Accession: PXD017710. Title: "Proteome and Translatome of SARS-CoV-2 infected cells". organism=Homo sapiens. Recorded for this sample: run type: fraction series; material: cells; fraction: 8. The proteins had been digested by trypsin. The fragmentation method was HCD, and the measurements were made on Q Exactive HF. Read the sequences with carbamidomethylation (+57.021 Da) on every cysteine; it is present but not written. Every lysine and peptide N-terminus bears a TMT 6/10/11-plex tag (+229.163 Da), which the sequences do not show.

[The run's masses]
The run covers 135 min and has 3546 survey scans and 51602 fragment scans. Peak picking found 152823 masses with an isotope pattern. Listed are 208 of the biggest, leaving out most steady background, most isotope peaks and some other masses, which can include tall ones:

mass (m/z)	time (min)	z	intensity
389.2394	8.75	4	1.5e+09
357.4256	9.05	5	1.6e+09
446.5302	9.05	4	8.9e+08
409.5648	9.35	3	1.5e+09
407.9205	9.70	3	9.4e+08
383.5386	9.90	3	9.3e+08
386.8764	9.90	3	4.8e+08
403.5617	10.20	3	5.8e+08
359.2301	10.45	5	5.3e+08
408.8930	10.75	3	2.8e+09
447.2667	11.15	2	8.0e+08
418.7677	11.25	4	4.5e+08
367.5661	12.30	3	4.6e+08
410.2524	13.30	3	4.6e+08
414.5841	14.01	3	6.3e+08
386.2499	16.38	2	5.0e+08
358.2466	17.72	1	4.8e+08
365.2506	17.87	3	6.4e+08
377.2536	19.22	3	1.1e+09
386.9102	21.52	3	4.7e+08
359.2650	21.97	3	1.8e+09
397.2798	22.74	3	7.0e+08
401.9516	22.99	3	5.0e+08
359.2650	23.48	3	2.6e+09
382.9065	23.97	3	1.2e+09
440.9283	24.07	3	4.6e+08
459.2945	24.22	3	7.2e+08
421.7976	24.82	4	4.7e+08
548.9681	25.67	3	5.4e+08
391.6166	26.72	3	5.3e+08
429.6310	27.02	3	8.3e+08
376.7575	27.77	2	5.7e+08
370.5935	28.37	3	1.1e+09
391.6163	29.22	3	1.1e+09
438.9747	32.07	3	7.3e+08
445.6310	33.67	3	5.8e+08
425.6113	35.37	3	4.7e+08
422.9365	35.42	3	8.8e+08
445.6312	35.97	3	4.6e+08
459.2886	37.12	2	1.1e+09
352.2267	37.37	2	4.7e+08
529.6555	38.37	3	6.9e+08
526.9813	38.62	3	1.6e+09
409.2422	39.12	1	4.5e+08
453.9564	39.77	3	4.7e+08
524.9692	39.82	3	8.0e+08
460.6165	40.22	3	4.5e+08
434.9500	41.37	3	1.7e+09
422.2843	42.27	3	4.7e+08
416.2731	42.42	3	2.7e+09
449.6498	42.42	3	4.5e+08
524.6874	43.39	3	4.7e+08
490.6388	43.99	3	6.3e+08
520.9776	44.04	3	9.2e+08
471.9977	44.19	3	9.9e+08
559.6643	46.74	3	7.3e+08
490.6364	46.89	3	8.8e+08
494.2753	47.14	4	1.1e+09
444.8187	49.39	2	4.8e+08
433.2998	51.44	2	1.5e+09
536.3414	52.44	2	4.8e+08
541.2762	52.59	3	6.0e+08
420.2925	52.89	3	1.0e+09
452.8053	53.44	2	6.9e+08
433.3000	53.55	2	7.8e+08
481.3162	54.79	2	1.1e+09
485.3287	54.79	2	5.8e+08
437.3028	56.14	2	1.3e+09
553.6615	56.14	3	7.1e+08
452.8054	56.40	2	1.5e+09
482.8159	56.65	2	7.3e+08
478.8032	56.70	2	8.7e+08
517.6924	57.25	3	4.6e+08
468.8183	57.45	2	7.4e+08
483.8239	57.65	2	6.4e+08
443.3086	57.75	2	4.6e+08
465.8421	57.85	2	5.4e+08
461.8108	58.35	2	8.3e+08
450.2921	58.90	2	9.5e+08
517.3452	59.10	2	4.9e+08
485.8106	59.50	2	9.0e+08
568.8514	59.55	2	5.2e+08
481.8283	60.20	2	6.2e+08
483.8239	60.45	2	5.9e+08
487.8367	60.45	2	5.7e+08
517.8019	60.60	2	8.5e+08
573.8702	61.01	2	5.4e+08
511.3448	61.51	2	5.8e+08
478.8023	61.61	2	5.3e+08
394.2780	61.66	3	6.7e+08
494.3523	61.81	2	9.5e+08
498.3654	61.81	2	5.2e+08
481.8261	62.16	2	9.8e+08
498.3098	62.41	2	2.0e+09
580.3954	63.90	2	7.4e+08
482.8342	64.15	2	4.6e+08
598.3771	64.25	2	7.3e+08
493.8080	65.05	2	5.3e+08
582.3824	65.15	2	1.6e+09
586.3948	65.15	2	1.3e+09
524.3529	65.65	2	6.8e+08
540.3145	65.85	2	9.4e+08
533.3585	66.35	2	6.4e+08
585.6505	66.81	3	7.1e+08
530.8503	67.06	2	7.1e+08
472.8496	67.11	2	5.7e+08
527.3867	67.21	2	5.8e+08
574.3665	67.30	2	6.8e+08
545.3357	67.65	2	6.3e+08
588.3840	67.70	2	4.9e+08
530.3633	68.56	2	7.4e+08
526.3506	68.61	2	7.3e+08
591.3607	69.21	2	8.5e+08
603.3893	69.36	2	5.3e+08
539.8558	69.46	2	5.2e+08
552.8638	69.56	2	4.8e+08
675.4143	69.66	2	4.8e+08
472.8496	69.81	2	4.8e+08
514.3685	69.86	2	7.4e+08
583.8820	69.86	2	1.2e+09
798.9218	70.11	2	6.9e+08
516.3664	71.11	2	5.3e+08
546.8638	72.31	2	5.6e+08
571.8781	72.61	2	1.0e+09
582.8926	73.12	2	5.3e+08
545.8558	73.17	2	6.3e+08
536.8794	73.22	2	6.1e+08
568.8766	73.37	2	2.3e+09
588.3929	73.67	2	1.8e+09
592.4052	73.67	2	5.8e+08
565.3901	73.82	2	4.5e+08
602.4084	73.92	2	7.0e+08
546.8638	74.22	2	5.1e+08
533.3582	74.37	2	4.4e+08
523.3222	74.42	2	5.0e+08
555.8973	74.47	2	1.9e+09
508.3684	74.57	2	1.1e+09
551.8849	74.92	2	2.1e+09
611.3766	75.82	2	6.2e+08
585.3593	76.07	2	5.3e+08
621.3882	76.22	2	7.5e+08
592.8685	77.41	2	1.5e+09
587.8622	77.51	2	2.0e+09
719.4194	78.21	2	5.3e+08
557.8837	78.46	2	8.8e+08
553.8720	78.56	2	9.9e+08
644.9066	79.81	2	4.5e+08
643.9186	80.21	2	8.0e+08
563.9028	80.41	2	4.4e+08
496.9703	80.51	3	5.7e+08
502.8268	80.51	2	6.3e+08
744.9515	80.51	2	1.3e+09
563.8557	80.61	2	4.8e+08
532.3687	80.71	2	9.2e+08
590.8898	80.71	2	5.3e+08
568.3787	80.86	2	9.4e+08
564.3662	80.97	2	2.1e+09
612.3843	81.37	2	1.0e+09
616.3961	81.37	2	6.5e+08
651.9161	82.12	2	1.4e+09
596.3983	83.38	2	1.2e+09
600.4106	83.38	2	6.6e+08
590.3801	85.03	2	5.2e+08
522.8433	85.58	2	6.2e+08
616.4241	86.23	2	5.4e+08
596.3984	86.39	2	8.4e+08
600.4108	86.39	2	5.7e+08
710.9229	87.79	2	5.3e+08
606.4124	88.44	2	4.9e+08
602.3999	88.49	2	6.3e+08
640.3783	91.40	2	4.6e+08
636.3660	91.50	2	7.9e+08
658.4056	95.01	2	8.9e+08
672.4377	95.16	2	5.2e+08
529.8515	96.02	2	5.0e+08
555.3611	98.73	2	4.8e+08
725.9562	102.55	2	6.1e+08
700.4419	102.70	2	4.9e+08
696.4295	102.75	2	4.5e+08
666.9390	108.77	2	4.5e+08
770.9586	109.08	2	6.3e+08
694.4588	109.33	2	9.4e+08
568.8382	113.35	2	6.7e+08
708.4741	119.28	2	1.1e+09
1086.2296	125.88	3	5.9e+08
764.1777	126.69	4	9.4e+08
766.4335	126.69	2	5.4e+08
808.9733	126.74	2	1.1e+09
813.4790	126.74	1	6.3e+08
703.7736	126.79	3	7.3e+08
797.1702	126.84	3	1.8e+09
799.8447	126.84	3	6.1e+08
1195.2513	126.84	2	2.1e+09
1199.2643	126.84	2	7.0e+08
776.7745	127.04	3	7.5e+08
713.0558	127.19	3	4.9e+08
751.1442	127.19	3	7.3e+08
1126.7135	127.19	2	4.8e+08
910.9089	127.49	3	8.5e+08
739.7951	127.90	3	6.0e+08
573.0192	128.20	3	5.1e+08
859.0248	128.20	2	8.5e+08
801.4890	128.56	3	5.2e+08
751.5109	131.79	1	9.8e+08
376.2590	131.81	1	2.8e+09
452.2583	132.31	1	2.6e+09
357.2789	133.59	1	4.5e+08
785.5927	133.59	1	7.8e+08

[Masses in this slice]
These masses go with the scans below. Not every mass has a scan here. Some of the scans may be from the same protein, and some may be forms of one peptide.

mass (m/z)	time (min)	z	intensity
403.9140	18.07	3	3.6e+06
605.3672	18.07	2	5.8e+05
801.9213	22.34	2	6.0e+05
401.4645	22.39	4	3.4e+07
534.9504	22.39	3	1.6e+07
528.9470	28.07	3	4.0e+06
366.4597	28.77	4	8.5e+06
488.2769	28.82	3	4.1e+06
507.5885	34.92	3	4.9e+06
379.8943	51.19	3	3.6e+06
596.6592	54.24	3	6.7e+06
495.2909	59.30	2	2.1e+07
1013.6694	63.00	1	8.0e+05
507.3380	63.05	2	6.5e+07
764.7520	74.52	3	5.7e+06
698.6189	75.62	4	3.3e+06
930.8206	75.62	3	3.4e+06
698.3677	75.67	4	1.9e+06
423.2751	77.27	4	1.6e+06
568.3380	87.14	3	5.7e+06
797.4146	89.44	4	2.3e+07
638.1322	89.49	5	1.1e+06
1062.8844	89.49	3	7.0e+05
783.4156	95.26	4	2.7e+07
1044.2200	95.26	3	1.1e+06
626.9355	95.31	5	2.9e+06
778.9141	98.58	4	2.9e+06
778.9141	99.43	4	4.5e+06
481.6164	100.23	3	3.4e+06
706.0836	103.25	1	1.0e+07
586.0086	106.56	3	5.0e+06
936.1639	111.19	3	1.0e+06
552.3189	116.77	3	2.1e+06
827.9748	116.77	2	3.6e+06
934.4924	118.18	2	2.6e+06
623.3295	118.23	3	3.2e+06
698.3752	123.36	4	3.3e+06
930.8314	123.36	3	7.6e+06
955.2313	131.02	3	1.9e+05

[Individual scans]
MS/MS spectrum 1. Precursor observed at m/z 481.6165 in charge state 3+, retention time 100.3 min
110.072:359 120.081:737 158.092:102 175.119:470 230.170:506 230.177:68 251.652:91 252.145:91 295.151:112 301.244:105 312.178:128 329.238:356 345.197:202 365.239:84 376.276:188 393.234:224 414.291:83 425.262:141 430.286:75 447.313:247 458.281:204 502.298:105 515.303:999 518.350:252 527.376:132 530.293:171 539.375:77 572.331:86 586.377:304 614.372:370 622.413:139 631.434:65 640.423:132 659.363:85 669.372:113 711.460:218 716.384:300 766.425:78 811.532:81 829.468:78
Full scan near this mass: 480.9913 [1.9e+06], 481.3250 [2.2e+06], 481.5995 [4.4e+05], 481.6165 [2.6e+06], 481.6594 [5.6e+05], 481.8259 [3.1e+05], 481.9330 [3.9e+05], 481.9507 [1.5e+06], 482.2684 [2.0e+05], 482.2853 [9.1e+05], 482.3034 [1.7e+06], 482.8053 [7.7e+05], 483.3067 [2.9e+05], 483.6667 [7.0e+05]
Peak identities:
110.072 → Imm-H
120.081 → Imm-F
158.092 → y1-17
175.119 → y1
230.170 → tag ion
295.151 → y2-17
312.178 → y2
345.197 → b1
425.262 → y3
430.286 → a2
458.281 → b2
515.303 → b3
572.331 → y4
586.377 → a4
614.372 → b4
659.363 → y5
716.384 → y6
829.468 → y7
Call: DLGVLGSFIHR [high, 99%]
Probably mixed in: VPITAVIAAK/3 at m/z 480.99, with y1 376.276, y2 447.313, y3 518.350, b3 539.375, y4 631.434, b4 640.423, b5 711.460

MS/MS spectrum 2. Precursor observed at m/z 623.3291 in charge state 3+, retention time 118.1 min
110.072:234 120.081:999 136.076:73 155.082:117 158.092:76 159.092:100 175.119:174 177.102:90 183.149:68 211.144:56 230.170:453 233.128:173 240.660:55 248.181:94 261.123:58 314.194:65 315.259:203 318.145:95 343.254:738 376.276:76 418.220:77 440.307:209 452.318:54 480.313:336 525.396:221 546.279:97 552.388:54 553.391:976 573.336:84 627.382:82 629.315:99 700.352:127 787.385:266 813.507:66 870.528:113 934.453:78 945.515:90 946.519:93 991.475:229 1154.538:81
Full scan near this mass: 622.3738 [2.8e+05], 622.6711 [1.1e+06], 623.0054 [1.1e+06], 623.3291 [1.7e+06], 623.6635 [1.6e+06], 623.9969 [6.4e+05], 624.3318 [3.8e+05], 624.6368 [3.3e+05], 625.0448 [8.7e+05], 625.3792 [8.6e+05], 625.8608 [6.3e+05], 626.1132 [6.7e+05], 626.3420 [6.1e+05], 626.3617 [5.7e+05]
Peak identities:
120.081 → Imm-F
136.076 → Imm-Y
158.092 → y1-17
159.092 → Imm-W
175.119 → y1
183.149 → int. PL-28
211.144 → int. PL
230.170 → tag ion
233.128 → int. PY-28
261.123 → int. PY
315.259 → a1
318.145 → int. PYG
343.254 → b1
418.220 → y3
440.307 → b2
525.396 → a3
546.279 → y4
553.391 → b3
629.315 → y5-64
700.352 → y6-64
787.385 → y7-64
813.507 → b5
870.528 → b6
934.453 → y8-64
991.475 → y9-64
1154.538 → y10-64
Call: LPLPYGFSAM(ox)QGWR [high, 99%]

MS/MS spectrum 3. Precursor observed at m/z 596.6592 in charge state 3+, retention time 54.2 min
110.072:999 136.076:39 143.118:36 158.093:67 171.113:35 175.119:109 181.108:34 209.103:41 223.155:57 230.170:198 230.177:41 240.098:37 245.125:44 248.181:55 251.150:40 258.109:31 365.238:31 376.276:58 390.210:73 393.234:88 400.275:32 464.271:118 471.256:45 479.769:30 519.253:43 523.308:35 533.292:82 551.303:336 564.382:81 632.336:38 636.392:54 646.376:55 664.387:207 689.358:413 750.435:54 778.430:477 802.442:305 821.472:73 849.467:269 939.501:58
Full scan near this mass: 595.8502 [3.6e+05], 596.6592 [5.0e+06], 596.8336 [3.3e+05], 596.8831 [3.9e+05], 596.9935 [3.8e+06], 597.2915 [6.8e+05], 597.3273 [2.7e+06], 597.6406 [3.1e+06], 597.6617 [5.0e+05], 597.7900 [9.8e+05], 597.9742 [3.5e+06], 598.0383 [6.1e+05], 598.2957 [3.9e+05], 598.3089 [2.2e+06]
Peak identities:
110.072 → Imm-H
136.076 → Imm-Y
143.118 → int. LG-28
158.093 → y1-17
171.113 → int. LG
175.119 → y1
181.108 → int. AH-28
209.103 → int. AH
223.155 → int. HL-28
230.170 → tag ion
240.098 → int. EQ-18
245.125 → y2-17
251.150 → int. HL
258.109 → int. EQ
365.238 → a1
390.210 → y3
393.234 → b1
464.271 → b2
519.253 → y4
523.308 → a3
533.292 → b3-18
551.303 → b3
632.336 → y5
636.392 → a4
646.376 → b4-18
664.387 → b4
689.358 → y6
750.435 → a5
778.430 → b5
802.442 → y7
821.472 → a6
849.467 → b6
939.501 → y8
Call: YASINAHLGIEQSR [high, 99%]

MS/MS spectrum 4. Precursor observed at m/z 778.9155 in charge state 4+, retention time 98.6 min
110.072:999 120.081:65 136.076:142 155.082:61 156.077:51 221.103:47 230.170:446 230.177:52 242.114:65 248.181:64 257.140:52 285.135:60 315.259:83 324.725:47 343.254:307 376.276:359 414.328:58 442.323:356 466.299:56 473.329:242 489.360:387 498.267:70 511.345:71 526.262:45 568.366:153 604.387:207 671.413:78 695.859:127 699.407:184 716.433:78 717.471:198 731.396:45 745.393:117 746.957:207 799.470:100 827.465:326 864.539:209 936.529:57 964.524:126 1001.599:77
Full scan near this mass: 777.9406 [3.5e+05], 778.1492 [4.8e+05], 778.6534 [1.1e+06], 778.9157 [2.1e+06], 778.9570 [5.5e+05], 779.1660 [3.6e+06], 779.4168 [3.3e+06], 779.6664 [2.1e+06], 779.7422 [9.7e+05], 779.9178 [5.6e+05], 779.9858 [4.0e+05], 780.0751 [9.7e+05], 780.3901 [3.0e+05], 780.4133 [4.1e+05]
Peak identities:
110.072 → Imm-H
120.081 → Imm-F
136.076 → Imm-Y
155.082 → int. PG
230.170 → tag ion
242.114 → int. PGS
257.140 → int. HF-28
285.135 → int. HF
315.259 → a1
343.254 → b1
376.276 → y1
414.328 → a2
442.323 → b2
489.360 → y2
511.345 → b3
568.366 → b4
604.387 → y3
671.413 → a5
695.859 → b13^2
699.407 → b5
717.471 → y4
745.393 → b14^2
799.470 → a6
827.465 → b6
864.539 → y5
936.529 → a7
964.524 → b7
1001.599 → y6
Call: LVS(-h2o)GMQHPGSAGGVYETTQHFIDIK [fairly high, 90%]

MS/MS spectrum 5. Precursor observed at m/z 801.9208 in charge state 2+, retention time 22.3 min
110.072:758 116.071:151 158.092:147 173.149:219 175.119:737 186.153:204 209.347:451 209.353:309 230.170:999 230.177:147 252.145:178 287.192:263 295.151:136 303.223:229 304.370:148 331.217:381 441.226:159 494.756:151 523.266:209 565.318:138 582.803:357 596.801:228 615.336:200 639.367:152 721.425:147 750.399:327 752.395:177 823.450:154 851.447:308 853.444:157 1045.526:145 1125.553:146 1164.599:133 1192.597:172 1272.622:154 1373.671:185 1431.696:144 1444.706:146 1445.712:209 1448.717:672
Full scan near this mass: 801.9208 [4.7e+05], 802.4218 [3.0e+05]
Peak identities:
110.072 → Imm-H
158.092 → y1-17
175.119 → y1
230.170 → tag ion
295.151 → y2-17
303.223 → a1
331.217 → b1
441.226 → int. HGFV
494.756 → b7^2
523.266 → b8^2
565.318 → b3
596.801 → b9^2
615.336 → y5
750.399 → b5
752.395 → y6
823.450 → a6
851.447 → b6
853.444 → y7
1045.526 → b8
1125.553 → y10
1164.599 → a9
1192.597 → b9
1272.622 → y11
Call: TFSGQTHGFVHR [high, 99%]

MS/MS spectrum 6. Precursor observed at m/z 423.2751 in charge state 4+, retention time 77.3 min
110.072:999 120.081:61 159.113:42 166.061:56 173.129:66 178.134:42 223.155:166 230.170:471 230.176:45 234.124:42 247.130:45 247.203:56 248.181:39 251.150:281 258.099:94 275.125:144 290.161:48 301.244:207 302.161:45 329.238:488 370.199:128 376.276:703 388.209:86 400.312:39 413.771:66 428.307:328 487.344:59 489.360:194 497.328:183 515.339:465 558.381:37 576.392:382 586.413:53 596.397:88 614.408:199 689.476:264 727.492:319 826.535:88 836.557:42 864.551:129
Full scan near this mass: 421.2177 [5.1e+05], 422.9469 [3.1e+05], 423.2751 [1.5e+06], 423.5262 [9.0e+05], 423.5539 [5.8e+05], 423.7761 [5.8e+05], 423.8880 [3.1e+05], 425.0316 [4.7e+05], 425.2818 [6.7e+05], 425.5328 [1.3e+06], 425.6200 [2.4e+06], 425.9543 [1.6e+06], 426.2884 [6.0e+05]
Peak identities:
110.072 → Imm-H
223.155 → int. LH-28
230.170 → tag ion
247.130 → int. HH-28
251.150 → int. LH
275.125 → int. HH
301.244 → a1
329.238 → b1
376.276 → y1
388.209 → int. LHH
400.312 → a2
413.771 → y5^2
428.307 → b2
487.344 → a3
489.360 → y2
497.328 → b3-18
515.339 → b3
558.381 → y3-18
576.392 → y3
586.413 → a4
596.397 → b4-18
614.408 → b4
689.476 → y4
727.492 → b5
826.535 → y5
836.557 → a6
864.551 → b6
Call: VVSVLHHLSIK [high, 99%]

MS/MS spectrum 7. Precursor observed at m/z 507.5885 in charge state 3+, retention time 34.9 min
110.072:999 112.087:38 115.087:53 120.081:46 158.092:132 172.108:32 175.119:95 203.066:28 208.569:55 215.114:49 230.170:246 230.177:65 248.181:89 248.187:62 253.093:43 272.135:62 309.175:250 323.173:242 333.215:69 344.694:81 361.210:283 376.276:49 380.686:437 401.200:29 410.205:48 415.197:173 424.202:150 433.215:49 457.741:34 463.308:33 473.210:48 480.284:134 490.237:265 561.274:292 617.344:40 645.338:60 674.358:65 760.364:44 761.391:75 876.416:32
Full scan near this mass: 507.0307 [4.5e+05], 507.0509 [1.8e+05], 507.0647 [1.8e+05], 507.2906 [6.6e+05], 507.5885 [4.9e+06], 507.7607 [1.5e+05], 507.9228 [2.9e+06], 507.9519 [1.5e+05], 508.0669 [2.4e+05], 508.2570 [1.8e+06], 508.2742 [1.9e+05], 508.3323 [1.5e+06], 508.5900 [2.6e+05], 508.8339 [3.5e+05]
Peak identities:
110.072 → Imm-H
112.087 → Imm-R-17
120.081 → Imm-F
158.092 → y1-17
175.119 → y1
203.066 → int. DS
215.114 → y2-17
230.170 → tag ion
253.093 → int. HD
272.135 → y3-17
323.173 → b3^2
333.215 → a1
361.210 → b1
380.686 → b4^2
424.202 → b5^2
433.215 → y5
473.210 → y6-17
480.284 → a2
490.237 → y6
561.274 → y7
617.344 → a3
645.338 → b3
674.358 → y8
760.364 → b4
761.391 → y9
876.416 → y10
Call: MFHDSLAGGSGGR [high, 99%]

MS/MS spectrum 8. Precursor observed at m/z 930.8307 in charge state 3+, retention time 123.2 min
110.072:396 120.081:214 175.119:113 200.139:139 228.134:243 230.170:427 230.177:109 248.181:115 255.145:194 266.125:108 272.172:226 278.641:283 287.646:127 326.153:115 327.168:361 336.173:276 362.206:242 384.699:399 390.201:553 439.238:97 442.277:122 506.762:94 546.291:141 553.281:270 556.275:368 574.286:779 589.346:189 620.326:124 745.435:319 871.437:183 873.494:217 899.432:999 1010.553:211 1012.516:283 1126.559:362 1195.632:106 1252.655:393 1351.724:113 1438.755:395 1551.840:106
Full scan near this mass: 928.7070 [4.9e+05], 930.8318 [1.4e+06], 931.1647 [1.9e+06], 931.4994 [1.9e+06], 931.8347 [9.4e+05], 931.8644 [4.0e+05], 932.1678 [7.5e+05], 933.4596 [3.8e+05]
Peak identities:
110.072 → Imm-H
120.081 → Imm-F
175.119 → y1
200.139 → int. IN-28
228.134 → int. IN
230.170 → tag ion
255.145 → y2-17
266.125 → int. QH
272.172 → y2
326.153 → int. PPM
362.206 → a1
390.201 → b1
439.238 → int. PPMI
442.277 → y4
546.291 → a3
553.281 → int. PPMIN
556.275 → b3-18
574.286 → b3
589.346 → y5
745.435 → y7
871.437 → a6
873.494 → y8
899.432 → b6
1010.553 → y9
1012.516 → b7
1126.559 → b8
1195.632 → y11
1252.655 → y12
1351.724 → y13
1438.755 → y14
1551.840 → y15
Call: CPSPPMINLISVGGQHQGVFGLPR [high, 99%]

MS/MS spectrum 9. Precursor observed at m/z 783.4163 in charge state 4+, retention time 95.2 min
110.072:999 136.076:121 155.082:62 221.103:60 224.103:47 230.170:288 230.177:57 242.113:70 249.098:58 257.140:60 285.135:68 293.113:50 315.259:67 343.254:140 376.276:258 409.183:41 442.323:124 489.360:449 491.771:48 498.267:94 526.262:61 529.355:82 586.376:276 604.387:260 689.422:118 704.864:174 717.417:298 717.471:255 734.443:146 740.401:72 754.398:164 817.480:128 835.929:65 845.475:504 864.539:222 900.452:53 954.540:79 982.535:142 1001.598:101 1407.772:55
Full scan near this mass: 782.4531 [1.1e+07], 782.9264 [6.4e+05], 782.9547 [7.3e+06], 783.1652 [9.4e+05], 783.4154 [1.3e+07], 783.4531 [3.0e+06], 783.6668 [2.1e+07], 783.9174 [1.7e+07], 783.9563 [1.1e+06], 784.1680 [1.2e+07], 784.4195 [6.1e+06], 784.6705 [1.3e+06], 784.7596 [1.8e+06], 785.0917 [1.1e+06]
Relative to scan 4, this peptide measures about 18.00 Da heavier. Shared peaks include scan 4's b1, b2, y1, y2, y3, y4, y5 and y6. Moved by the same mass: scan 4's b3 to 529.355, b4 to 586.376, b5 to 717.417, b6 to 845.475, b7 to 982.535.
Peak identities:
110.072 → Imm-H
136.076 → Imm-Y
155.082 → int. PG
224.103 → int. PGS-18
230.170 → tag ion
242.113 → int. PGS
257.140 → int. HF-28
285.135 → int. HF
293.113 → int. YE
315.259 → a1
343.254 → b1
376.276 → y1
442.323 → b2
489.360 → y2
491.771 → b7^2
529.355 → b3
586.376 → b4
604.387 → y3
689.422 → a5
704.864 → b13^2
717.417 → b5
717.471 → y4
754.398 → b14^2
817.480 → a6
835.929 → b15^2
845.475 → b6
864.539 → y5
900.452 → b16^2
954.540 → a7
982.535 → b7
1001.598 → y6
Call: LVSGMQHPGSAGGVYETTQHFIDIK [high, 99%]

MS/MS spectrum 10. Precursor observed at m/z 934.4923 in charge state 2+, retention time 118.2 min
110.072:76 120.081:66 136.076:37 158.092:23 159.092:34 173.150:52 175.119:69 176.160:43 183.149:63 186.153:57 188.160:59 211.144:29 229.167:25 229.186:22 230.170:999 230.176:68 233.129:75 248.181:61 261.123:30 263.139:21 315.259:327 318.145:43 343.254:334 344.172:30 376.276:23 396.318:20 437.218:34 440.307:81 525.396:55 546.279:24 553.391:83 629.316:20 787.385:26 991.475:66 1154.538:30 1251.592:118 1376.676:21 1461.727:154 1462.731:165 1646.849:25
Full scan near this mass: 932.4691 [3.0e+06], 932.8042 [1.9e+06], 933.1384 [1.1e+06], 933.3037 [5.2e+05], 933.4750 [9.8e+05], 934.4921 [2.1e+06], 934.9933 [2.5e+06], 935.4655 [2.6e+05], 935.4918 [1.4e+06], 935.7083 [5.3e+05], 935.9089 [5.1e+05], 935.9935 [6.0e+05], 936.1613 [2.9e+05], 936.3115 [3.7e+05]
Same neutral mass as scan 2, at another charge and at about the same time. Shared peaks include that scan's b1, b2, b3, y1 and y4.
Peak identities:
120.081 → Imm-F
136.076 → Imm-Y
158.092 → y1-17
159.092 → Imm-W
175.119 → y1
230.170 → tag ion
315.259 → a1
318.145 → int. PYG
343.254 → b1
344.172 → y2-17
440.307 → b2
525.396 → a3
546.279 → y4
553.391 → b3
629.316 → y5-64
787.385 → y7-64
991.475 → y9-64
1154.538 → y10-64
1251.592 → y11-64
1461.727 → y13-64
1462.731 → y13-64+i
Call: LPLPYGFSAM(ox)QGWR [fairly high, 90%]

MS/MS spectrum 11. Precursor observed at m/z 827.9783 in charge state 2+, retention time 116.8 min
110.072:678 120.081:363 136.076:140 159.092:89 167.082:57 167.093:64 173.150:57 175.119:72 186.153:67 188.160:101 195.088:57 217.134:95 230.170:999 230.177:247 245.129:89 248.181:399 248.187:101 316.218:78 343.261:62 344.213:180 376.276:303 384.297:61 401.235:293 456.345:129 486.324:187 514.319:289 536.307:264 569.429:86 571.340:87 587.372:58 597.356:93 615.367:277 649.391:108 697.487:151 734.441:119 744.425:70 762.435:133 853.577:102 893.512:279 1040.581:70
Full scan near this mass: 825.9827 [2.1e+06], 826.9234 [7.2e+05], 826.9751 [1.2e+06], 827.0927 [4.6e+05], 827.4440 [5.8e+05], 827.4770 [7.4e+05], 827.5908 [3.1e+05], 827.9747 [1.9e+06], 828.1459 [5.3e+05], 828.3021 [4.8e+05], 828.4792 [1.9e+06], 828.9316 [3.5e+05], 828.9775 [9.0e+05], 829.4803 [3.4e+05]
Peak identities:
120.081 → Imm-F
217.134 → int. FP-28
230.170 → tag ion
245.129 → int. FP
316.218 → a1
344.213 → b1
376.276 → y1
401.235 → b2
486.324 → a3
514.319 → b3
536.307 → y2
587.372 → a4
597.356 → b4-18
615.367 → b4
649.391 → y3
734.441 → a5
744.425 → b5-18
762.435 → b5
893.512 → y5
1040.581 → y6
Call: NGLTFPFICK [high, 99%]

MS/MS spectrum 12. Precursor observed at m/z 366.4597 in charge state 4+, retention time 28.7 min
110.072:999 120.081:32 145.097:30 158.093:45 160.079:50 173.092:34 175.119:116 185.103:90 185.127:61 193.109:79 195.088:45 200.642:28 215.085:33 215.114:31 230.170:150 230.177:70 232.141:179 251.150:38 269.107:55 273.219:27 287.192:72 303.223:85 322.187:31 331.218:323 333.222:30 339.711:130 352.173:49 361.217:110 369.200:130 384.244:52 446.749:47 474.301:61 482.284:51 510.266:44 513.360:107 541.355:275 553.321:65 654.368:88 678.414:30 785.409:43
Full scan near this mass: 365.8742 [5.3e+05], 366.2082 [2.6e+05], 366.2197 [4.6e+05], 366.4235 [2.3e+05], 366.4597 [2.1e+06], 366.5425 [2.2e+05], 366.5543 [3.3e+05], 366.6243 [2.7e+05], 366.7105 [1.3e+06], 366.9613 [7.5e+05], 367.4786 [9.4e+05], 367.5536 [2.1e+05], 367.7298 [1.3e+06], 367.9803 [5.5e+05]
Peak identities:
110.072 → Imm-H
145.097 → int. TA-28
158.093 → y1-17
173.092 → int. TA
175.119 → y1
185.103 → y3^2
185.127 → int. AL
195.088 → int. HG
215.114 → y2-17
230.170 → tag ion
232.141 → y2
251.150 → int. LH
269.107 → int. HM
303.223 → a1
322.187 → int. ALH
331.218 → b1
339.711 → b4^2
352.173 → y3-17
369.200 → y3
446.749 → b6-18^2
482.284 → y4
513.360 → a3
541.355 → b3
553.321 → y5
654.368 → y6
678.414 → b4
785.409 → y7
Call: TPLHMTALHGR [high, 99%]

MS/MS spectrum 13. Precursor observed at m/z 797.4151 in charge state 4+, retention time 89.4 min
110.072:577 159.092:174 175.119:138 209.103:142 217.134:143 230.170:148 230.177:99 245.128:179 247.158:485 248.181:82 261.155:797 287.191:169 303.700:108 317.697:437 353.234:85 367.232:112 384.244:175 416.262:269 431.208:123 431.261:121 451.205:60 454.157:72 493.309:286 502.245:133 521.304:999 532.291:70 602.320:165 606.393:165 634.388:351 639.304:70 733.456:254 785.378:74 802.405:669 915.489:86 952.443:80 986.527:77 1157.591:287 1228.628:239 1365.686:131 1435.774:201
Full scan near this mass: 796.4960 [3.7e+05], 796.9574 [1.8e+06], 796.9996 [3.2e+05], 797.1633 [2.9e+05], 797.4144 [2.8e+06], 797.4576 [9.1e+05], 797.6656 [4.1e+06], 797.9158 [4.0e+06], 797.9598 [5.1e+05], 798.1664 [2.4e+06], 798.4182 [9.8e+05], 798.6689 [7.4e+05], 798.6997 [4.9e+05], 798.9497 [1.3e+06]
Peak identities:
110.072 → Imm-H
159.092 → Imm-W
175.119 → y1
209.103 → int. AH
217.134 → int. PF-28
230.170 → tag ion
245.128 → int. PF
261.155 → b3^2
287.191 → b1
317.697 → b4^2
367.232 → b5^2
384.244 → b2
416.262 → y3
431.208 → int. PFW
431.261 → b6^2
493.309 → a3
502.245 → int. PFWA
521.304 → b3
532.291 → b8^2
602.320 → b10-18^2
606.393 → a4
634.388 → b4
639.304 → int. PFWAH
733.456 → b5
785.378 → y7-17
802.405 → y7
915.489 → y8
986.527 → y9
1157.591 → y11
1228.628 → y12
1365.686 → y13
Call: GPHLVQSDGTVPFWAHAGNAIPSSDQIR [high, 99%]

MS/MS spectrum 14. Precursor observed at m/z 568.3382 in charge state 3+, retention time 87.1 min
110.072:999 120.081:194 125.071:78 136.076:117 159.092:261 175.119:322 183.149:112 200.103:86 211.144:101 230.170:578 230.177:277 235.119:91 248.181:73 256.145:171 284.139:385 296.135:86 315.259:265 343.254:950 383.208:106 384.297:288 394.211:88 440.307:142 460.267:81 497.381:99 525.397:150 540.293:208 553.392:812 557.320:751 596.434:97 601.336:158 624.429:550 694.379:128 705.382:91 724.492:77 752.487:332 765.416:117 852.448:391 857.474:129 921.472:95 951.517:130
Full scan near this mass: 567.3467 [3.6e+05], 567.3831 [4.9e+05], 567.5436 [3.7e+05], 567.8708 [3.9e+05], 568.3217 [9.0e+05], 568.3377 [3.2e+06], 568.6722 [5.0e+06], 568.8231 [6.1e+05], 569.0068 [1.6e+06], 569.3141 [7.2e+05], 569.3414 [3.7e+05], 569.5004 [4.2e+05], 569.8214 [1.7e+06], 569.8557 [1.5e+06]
Peak identities:
110.072 → Imm-H
159.092 → Imm-W
175.119 → y1
183.149 → int. PL-28
200.103 → int. AQ
211.144 → int. PL
230.170 → tag ion
235.119 → int. HP
256.145 → int. PW-28
284.139 → int. PW
296.135 → int. SAH
315.259 → a1
343.254 → b1
383.208 → y6^2
440.307 → b2
460.267 → y3
525.397 → a3
540.293 → y9^2
553.392 → b3
557.320 → y4
596.434 → a4
624.429 → b4
694.379 → y5
724.492 → a5
752.487 → b5
765.416 → y6
852.448 → y7
951.517 → y8
Call: LPLAQVSAHPWVR [high, 99%]

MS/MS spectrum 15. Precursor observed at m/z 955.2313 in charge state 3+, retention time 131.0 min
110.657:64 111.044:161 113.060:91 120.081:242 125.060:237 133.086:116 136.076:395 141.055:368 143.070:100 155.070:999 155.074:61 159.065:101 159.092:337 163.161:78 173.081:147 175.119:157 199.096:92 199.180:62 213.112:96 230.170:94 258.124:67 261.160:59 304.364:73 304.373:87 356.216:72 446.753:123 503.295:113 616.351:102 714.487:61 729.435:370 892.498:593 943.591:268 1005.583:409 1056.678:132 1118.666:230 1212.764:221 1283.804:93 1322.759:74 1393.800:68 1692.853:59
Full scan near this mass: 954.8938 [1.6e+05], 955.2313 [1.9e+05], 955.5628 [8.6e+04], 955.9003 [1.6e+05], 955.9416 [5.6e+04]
Peak identities:
120.081 → Imm-F
136.076 → Imm-Y
159.092 → Imm-W
175.119 → y1
230.170 → tag ion
258.124 → int. AW
261.160 → int. LF
616.351 → b4
714.487 → y6
729.435 → b5
892.498 → b6
943.591 → y9
1005.583 → b7
1056.678 → y10
1118.666 → b8
1212.764 → y12
1283.804 → y13
1322.759 → b10
1393.800 → b11
Call: DIGTLYLLFGAWAGVLGTALSLLIR at M+1 [high, 99%]

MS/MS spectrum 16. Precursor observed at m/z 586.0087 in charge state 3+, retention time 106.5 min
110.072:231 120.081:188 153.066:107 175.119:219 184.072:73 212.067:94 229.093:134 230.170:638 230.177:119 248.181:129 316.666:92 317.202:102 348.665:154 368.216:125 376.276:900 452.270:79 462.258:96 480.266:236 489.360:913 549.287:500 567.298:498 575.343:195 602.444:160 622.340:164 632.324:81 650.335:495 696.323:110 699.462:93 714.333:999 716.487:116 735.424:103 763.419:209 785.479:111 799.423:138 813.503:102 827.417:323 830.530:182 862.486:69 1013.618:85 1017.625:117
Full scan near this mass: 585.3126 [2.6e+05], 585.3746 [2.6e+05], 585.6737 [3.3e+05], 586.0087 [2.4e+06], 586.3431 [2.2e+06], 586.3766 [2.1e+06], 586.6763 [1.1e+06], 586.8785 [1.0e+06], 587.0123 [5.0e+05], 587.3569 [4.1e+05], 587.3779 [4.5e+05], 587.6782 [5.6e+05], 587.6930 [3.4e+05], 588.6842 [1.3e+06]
Peak identities:
229.093 → int. NN
230.170 → tag ion
317.202 → b1
376.276 → y1
452.270 → a2
462.258 → b2-18
480.266 → b2
489.360 → y2
549.287 → b3-18
567.298 → b3
602.444 → y3
650.335 → b4-64
696.323 → b4-18
699.462 → y4-17
714.333 → b4
716.487 → y4
763.419 → b5-64
799.423 → a5
813.503 → y5-17
827.417 → b5
830.530 → y5
862.486 → b6-64
Call: SYSM(ox)IVNNLLK [high, 99%]

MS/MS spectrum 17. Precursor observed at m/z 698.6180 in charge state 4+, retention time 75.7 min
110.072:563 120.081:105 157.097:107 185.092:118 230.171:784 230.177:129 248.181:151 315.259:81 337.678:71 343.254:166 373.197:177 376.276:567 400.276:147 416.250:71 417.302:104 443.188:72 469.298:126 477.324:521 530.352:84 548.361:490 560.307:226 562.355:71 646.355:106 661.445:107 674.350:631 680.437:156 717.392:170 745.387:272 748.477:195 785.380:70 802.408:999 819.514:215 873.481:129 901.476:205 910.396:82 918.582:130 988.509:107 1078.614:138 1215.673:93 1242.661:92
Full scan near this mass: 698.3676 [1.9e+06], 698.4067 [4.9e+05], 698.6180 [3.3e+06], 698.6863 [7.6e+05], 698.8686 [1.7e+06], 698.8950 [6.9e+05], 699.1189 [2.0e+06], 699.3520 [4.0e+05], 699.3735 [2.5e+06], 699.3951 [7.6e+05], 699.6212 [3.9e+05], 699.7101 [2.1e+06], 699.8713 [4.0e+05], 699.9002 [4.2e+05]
Peak identities:
110.072 → Imm-H
120.081 → Imm-F
157.097 → int. GV
185.092 → int. SP
230.171 → tag ion
315.259 → a1
343.254 → b1
376.276 → y1
400.276 → b2
477.324 → y2
530.352 → y3-18
548.361 → y3
560.307 → b3
646.355 → a4
661.445 → y4
674.350 → b4
717.392 → a5
745.387 → b5
748.477 → y5
785.380 → b6-17
802.408 → b6
819.514 → y6
873.481 → a7
901.476 → b7
918.582 → y7
988.509 → b8
1078.614 → y8
1215.673 → y9
Call: LGCNAGVSPSFQQHCVASLATK at M+1 [high, 99%]

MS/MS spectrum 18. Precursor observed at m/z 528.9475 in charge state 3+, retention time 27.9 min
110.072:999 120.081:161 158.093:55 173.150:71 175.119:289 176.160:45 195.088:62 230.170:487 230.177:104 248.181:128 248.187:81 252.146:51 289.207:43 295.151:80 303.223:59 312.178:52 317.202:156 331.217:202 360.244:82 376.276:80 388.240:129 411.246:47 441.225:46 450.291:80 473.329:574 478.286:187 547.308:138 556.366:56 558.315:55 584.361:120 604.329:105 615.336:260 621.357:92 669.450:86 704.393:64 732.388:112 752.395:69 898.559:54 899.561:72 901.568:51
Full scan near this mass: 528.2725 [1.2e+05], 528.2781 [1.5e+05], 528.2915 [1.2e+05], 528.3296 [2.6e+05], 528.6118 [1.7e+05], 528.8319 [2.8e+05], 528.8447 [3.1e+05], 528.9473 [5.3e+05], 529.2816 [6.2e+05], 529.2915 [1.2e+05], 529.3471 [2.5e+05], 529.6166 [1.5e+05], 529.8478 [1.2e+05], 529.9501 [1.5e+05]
Against scan 5, the neutral mass is about 18.01 Da lighter. Recurring here: that scan's b1, y1, y5 and y6. Shifted by that mass: scan 5's b3 to 547.308, b5 to 732.388.
Peak identities:
110.072 → Imm-H
120.081 → Imm-F
158.093 → y1-17
175.119 → y1
195.088 → int. HG
230.170 → tag ion
295.151 → y2-17
303.223 → a1
312.178 → y2
331.217 → b1
411.246 → y3
441.225 → int. HGFV
450.291 → a2
478.286 → b2
547.308 → b3
558.315 → y4
604.329 → b4
615.336 → y5
704.393 → a5
732.388 → b5
752.395 → y6
Call: TFS(-h2o)GQTHGFVHR [fairly high, 90%]

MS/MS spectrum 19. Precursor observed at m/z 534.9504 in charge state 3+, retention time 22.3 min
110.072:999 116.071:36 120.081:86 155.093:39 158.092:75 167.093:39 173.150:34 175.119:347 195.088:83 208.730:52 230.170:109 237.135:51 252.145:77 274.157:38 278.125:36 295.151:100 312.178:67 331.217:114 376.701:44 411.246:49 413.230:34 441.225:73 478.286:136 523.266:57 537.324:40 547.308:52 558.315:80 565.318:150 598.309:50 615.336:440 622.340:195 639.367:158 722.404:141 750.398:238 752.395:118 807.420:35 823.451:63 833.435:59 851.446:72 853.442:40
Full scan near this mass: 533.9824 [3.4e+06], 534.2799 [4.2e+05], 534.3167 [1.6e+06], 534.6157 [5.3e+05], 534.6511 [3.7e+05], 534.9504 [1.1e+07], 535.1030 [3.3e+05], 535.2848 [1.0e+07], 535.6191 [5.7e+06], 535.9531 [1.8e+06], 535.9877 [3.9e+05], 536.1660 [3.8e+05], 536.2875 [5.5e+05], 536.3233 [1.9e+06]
The same neutral mass as scan 5, at another charge and at about the same time. Recurring here: scan 5's b3, b5, b6, b8^2, y1, y5, y6 and y7.
Peak identities:
110.072 → Imm-H
120.081 → Imm-F
158.092 → y1-17
167.093 → int. HG-28
175.119 → y1
195.088 → int. HG
230.170 → tag ion
237.135 → int. VH
295.151 → y2-17
312.178 → y2
331.217 → b1
376.701 → y6^2
411.246 → y3
441.225 → int. HGFV
478.286 → b2
523.266 → b8^2
537.324 → a3
547.308 → b3-18
558.315 → y4
565.318 → b3
598.309 → y5-17
615.336 → y5
622.340 → b4
722.404 → a5
750.398 → b5
752.395 → y6
823.451 → a6
833.435 → b6-18
851.446 → b6
853.442 → y7
Call: TFSGQTHGFVHR [high, 99%]

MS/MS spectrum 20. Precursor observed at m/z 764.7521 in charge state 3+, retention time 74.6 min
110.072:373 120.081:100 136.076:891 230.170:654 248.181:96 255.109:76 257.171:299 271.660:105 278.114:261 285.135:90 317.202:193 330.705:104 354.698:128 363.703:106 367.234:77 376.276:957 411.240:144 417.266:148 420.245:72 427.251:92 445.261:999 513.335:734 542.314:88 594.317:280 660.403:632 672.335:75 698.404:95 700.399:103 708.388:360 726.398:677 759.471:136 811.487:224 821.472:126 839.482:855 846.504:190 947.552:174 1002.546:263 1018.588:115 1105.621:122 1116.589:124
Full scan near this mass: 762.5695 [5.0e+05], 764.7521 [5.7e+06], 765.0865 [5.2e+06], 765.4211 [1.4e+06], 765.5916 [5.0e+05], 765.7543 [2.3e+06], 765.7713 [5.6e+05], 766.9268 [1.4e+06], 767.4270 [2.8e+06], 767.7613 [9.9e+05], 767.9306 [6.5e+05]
Peak identities:
110.072 → Imm-H
120.081 → Imm-F
136.076 → Imm-Y
230.170 → tag ion
257.171 → y2^2
278.114 → int. YN
285.135 → int. FH
317.202 → b1
330.705 → y3^2
376.276 → y1
417.266 → a2
427.251 → b2-18
445.261 → b2
513.335 → y2
542.314 → b3
660.403 → y3
672.335 → int. PPSIYN
698.404 → a5
708.388 → b5-18
726.398 → b5
759.471 → y4
811.487 → a6
821.472 → b6-18
839.482 → b6
846.504 → y5
947.552 → y6
1002.546 → b7
1018.588 → y7
1105.621 → y8
1116.589 → b8
Call: SQPPSIYNASATSVFHK [high, 99%]

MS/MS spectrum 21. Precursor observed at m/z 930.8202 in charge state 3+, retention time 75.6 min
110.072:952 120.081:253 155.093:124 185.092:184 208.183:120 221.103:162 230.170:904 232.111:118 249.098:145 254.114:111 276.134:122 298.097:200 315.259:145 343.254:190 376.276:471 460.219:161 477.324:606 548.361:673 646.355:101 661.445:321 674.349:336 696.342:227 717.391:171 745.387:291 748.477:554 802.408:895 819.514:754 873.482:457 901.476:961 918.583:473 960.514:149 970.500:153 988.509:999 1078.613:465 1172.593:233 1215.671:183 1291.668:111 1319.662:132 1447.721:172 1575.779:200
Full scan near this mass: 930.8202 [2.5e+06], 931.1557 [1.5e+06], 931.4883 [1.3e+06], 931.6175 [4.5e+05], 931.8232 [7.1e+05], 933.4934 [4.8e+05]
Peak identities:
110.072 → Imm-H
120.081 → Imm-F
185.092 → int. SP
230.170 → tag ion
276.134 → int. FQ
298.097 → int. HC
315.259 → a1
343.254 → b1
376.276 → y1
460.219 → int. PSFQ
477.324 → y2
548.361 → y3
646.355 → a4
661.445 → y4
674.349 → b4
717.391 → a5
745.387 → b5
748.477 → y5
802.408 → b6
819.514 → y6
873.482 → a7
901.476 → b7
918.583 → y7
960.514 → a8
970.500 → b8-18
988.509 → b8
1078.613 → y8
1172.593 → b10
1215.671 → y9
1291.668 → a11
1319.662 → b11
1447.721 → b12
1575.779 → b13
Call: LGCNAGVSPSFQQHCVASLATK [high, 99%]

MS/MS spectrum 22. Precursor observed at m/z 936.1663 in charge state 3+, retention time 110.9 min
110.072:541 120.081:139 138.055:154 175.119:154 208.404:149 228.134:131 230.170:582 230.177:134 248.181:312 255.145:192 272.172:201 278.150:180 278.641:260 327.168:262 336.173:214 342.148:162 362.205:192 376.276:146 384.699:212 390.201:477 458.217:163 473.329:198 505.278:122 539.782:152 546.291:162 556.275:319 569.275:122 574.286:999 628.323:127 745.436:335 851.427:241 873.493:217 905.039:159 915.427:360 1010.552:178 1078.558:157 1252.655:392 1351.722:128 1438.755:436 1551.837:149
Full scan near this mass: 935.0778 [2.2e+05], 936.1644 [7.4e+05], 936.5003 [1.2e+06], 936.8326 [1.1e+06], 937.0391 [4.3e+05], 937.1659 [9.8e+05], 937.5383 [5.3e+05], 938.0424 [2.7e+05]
Against scan 8, this peptide measures about 16.01 Da heavier. The peaks in common include scan 8's y2, y7, y8, y9, y12, y13, y14 and y15. Moved by the same mass: scan 8's b6 to 915.427.
Peak identities:
110.072 → Imm-H
120.081 → Imm-F
175.119 → y1
228.134 → int. IN
230.170 → tag ion
255.145 → y2-17
272.172 → y2
342.148 → int. PPM(ox)
362.205 → a1
390.201 → b1
546.291 → a3
556.275 → b3-18
569.275 → int. PPM(ox)IN
574.286 → b3
745.436 → y7
851.427 → b6-64
873.493 → y8
915.427 → b6
1010.552 → y9
1078.558 → b8-64
1252.655 → y12
1351.722 → y13
1438.755 → y14
1551.837 → y15
Call: CPSPPM(ox)INLISVGGQHQGVFGLPR [high, 99%]

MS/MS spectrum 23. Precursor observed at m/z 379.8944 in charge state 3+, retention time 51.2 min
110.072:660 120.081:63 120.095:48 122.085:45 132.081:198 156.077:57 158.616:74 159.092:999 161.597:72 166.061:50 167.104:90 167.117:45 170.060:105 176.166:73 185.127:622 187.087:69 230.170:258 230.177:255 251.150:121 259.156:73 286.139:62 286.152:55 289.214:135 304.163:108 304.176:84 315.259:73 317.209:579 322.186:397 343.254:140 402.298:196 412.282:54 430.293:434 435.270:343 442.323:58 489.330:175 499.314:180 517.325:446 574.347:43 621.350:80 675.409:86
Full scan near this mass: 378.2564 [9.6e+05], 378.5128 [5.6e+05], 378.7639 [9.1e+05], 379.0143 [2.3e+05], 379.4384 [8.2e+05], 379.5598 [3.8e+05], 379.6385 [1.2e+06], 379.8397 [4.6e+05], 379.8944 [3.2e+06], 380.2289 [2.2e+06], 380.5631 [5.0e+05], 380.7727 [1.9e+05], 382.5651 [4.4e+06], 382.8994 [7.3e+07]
Peak identities: none made
Call: no confident match

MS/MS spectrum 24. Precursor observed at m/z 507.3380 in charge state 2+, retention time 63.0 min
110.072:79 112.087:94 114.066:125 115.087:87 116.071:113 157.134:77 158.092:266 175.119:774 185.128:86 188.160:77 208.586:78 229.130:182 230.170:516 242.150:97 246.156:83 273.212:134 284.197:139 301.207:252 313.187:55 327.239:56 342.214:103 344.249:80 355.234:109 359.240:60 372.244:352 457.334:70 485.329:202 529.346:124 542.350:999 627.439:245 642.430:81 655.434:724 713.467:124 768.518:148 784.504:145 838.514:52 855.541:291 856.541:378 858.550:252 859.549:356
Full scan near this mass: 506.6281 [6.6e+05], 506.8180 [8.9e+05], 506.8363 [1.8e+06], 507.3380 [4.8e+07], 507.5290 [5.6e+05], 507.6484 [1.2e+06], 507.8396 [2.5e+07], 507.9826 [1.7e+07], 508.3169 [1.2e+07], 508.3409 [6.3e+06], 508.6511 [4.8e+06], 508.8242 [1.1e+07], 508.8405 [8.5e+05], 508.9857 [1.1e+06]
Peak identities:
112.087 → Imm-R-17
157.134 → int. AI-28
158.092 → y1-17
175.119 → y1
185.128 → int. AI
229.130 → y2-17
230.170 → tag ion
242.150 → int. AIG
246.156 → y2
273.212 → a1
284.197 → int. IGL
301.207 → b1
342.214 → y3-17
344.249 → a2
355.234 → int. AIGL
359.240 → y3
372.244 → b2
457.334 → a3
485.329 → b3
529.346 → y5
542.350 → b4
627.439 → a5
642.430 → y6
655.434 → b5
713.467 → y7
768.518 → b6
Call: AAIGLLAR [high, 99%]

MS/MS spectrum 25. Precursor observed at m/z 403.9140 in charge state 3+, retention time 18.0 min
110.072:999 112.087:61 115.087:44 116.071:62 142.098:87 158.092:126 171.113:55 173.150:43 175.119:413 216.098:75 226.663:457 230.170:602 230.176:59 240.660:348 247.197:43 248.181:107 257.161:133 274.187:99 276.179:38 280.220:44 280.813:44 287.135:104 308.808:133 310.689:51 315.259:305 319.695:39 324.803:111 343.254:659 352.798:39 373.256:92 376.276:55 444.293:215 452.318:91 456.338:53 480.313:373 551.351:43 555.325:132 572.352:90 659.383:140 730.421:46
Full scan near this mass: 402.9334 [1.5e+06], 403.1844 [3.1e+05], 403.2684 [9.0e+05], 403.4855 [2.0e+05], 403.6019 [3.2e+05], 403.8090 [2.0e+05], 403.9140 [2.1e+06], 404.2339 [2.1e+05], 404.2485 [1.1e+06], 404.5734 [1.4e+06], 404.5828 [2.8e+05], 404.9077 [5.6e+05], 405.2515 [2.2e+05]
Peak identities:
110.072 → Imm-H
112.087 → Imm-R-17
158.092 → y1-17
171.113 → int. AV
175.119 → y1
216.098 → int. SQ
230.170 → tag ion
240.660 → b2^2
257.161 → y2-17
274.187 → y2
276.179 → b3^2
287.135 → int. ASQ
310.689 → b4-18^2
315.259 → a1
319.695 → b4^2
343.254 → b1
373.256 → y3
444.293 → y4
452.318 → a2
480.313 → b2
551.351 → b3
555.325 → y5-17
572.352 → y5
659.383 → y6
730.421 → y7
Call: IHASQAVVR [high, 99%]

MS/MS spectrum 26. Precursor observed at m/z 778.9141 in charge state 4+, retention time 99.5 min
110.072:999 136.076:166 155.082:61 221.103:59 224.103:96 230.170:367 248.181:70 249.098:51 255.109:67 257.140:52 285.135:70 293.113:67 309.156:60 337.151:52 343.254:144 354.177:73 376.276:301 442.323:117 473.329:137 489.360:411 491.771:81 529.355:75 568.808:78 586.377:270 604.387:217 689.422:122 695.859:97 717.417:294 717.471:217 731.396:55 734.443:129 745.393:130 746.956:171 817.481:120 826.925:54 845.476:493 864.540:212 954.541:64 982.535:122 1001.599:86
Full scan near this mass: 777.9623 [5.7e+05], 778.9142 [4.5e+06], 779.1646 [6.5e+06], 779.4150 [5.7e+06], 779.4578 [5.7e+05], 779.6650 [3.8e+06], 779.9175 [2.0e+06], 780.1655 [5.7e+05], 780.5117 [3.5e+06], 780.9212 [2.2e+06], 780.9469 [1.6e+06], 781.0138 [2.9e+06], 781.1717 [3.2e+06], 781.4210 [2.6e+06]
Same precursor as scan 4. A modification may sit on another residue here, which would move the fragments between the two sites. The peaks in common include scan 4's b13^2, b14^2, y1, y2, y3, y4, y5 and y6.
Peak identities:
110.072 → Imm-H
136.076 → Imm-Y
155.082 → int. PG
224.103 → int. PGS(-h2o)
230.170 → tag ion
255.109 → int. GS(-h2o)AG
257.140 → int. HF-28
285.135 → int. HF
293.113 → int. YE
343.254 → b1
376.276 → y1
442.323 → b2
489.360 → y2
491.771 → b7^2
529.355 → b3
568.808 → b9^2
586.377 → b4
604.387 → y3
689.422 → a5
695.859 → b13^2
717.417 → b5
717.471 → y4
745.393 → b14^2
817.481 → a6
826.925 → b15^2
845.476 → b6
864.540 → y5
954.541 → a7
982.535 → b7
1001.599 → y6
Call: LVSGMQHPGS(-h2o)AGGVYETTQHFIDIK [fairly high, 85%]

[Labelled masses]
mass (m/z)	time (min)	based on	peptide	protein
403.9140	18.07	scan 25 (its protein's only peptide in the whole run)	IHASQAVVR	CADM4 (rests on one peptide)
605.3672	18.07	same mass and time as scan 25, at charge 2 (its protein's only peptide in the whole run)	IHASQAVVR	CADM4 (rests on one peptide)
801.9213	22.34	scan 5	TFSGQTHGFVHR	CMBL
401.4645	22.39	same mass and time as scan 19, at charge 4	TFSGQTHGFVHR	CMBL
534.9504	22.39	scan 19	TFSGQTHGFVHR	CMBL
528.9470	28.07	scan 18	TFS(-h2o)GQTHGFVHR	CMBL
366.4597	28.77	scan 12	TPLHMTALHGR	ANKRD28
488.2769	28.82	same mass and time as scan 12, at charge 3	TPLHMTALHGR	ANKRD28
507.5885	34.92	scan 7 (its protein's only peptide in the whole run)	MFHDSLAGGSGGR	INTS5 (rests on one peptide)
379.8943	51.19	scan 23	unassigned	-
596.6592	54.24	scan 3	YASINAHLGIEQSR	CSNK1A1 (or a close relative)
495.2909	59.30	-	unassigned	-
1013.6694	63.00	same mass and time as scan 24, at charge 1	AAIGLLAR	APRT
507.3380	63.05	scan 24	AAIGLLAR	APRT
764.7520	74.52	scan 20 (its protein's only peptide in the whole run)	SQPPSIYNASATSVFHK	PEX1 (rests on one peptide)
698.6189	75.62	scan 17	LGCNAGVSPSFQQHCVASLATK at M+1	ITPK1
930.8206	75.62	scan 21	LGCNAGVSPSFQQHCVASLATK	ITPK1
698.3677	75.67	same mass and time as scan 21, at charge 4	LGCNAGVSPSFQQHCVASLATK	ITPK1
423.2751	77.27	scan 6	VVSVLHHLSIK	PPFIBP1
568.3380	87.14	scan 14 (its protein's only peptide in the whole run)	LPLAQVSAHPWVR	AURKB (rests on one peptide)
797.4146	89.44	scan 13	GPHLVQSDGTVPFWAHAGNAIPSSDQIR	LMAN1
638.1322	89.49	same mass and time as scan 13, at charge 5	GPHLVQSDGTVPFWAHAGNAIPSSDQIR	LMAN1
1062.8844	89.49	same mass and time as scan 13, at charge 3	GPHLVQSDGTVPFWAHAGNAIPSSDQIR	LMAN1
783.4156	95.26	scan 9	LVSGMQHPGSAGGVYETTQHFIDIK	LMAN1
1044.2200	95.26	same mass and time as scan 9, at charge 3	LVSGMQHPGSAGGVYETTQHFIDIK	LMAN1
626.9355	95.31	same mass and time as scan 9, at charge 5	LVSGMQHPGSAGGVYETTQHFIDIK	LMAN1
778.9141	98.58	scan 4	LVS(-h2o)GMQHPGSAGGVYETTQHFIDIK	LMAN1
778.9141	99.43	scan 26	LVSGMQHPGS(-h2o)AGGVYETTQHFIDIK	LMAN1
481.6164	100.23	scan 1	DLGVLGSFIHR	VPS33A
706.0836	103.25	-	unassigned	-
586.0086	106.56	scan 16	SYSM(ox)IVNNLLK	CACYBP
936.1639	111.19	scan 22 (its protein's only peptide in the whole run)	CPSPPM(ox)INLISVGGQHQGVFGLPR	PPT1 (rests on one peptide)
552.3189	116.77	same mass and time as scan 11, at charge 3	NGLTFPFICK	ITPK1
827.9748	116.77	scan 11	NGLTFPFICK	ITPK1
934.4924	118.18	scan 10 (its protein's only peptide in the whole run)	LPLPYGFSAM(ox)QGWR	PPM1G (rests on one peptide)
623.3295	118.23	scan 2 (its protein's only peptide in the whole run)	LPLPYGFSAM(ox)QGWR	PPM1G (rests on one peptide)
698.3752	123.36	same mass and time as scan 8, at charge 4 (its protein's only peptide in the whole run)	CPSPPMINLISVGGQHQGVFGLPR	PPT1 (rests on one peptide)
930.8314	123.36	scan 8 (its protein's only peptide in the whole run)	CPSPPMINLISVGGQHQGVFGLPR	PPT1 (rests on one peptide)
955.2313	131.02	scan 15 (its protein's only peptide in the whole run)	DIGTLYLLFGAWAGVLGTALSLLIR at M+1	MT-CO1 (rests on one peptide)

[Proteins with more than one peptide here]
- Scans 4, 9, 13 and 26: 2 peptides of Protein ERGIC-53 (LMAN1, P49257). These scans cover residues 54-81 and 416-440 of its 510 residues.
- Scans 11, 17 and 21: 2 peptides of Inositol-tetrakisphosphate 1-kinase (ITPK1, Q13572). These scans cover residues 148-157 and 389-410 of its 414 residues.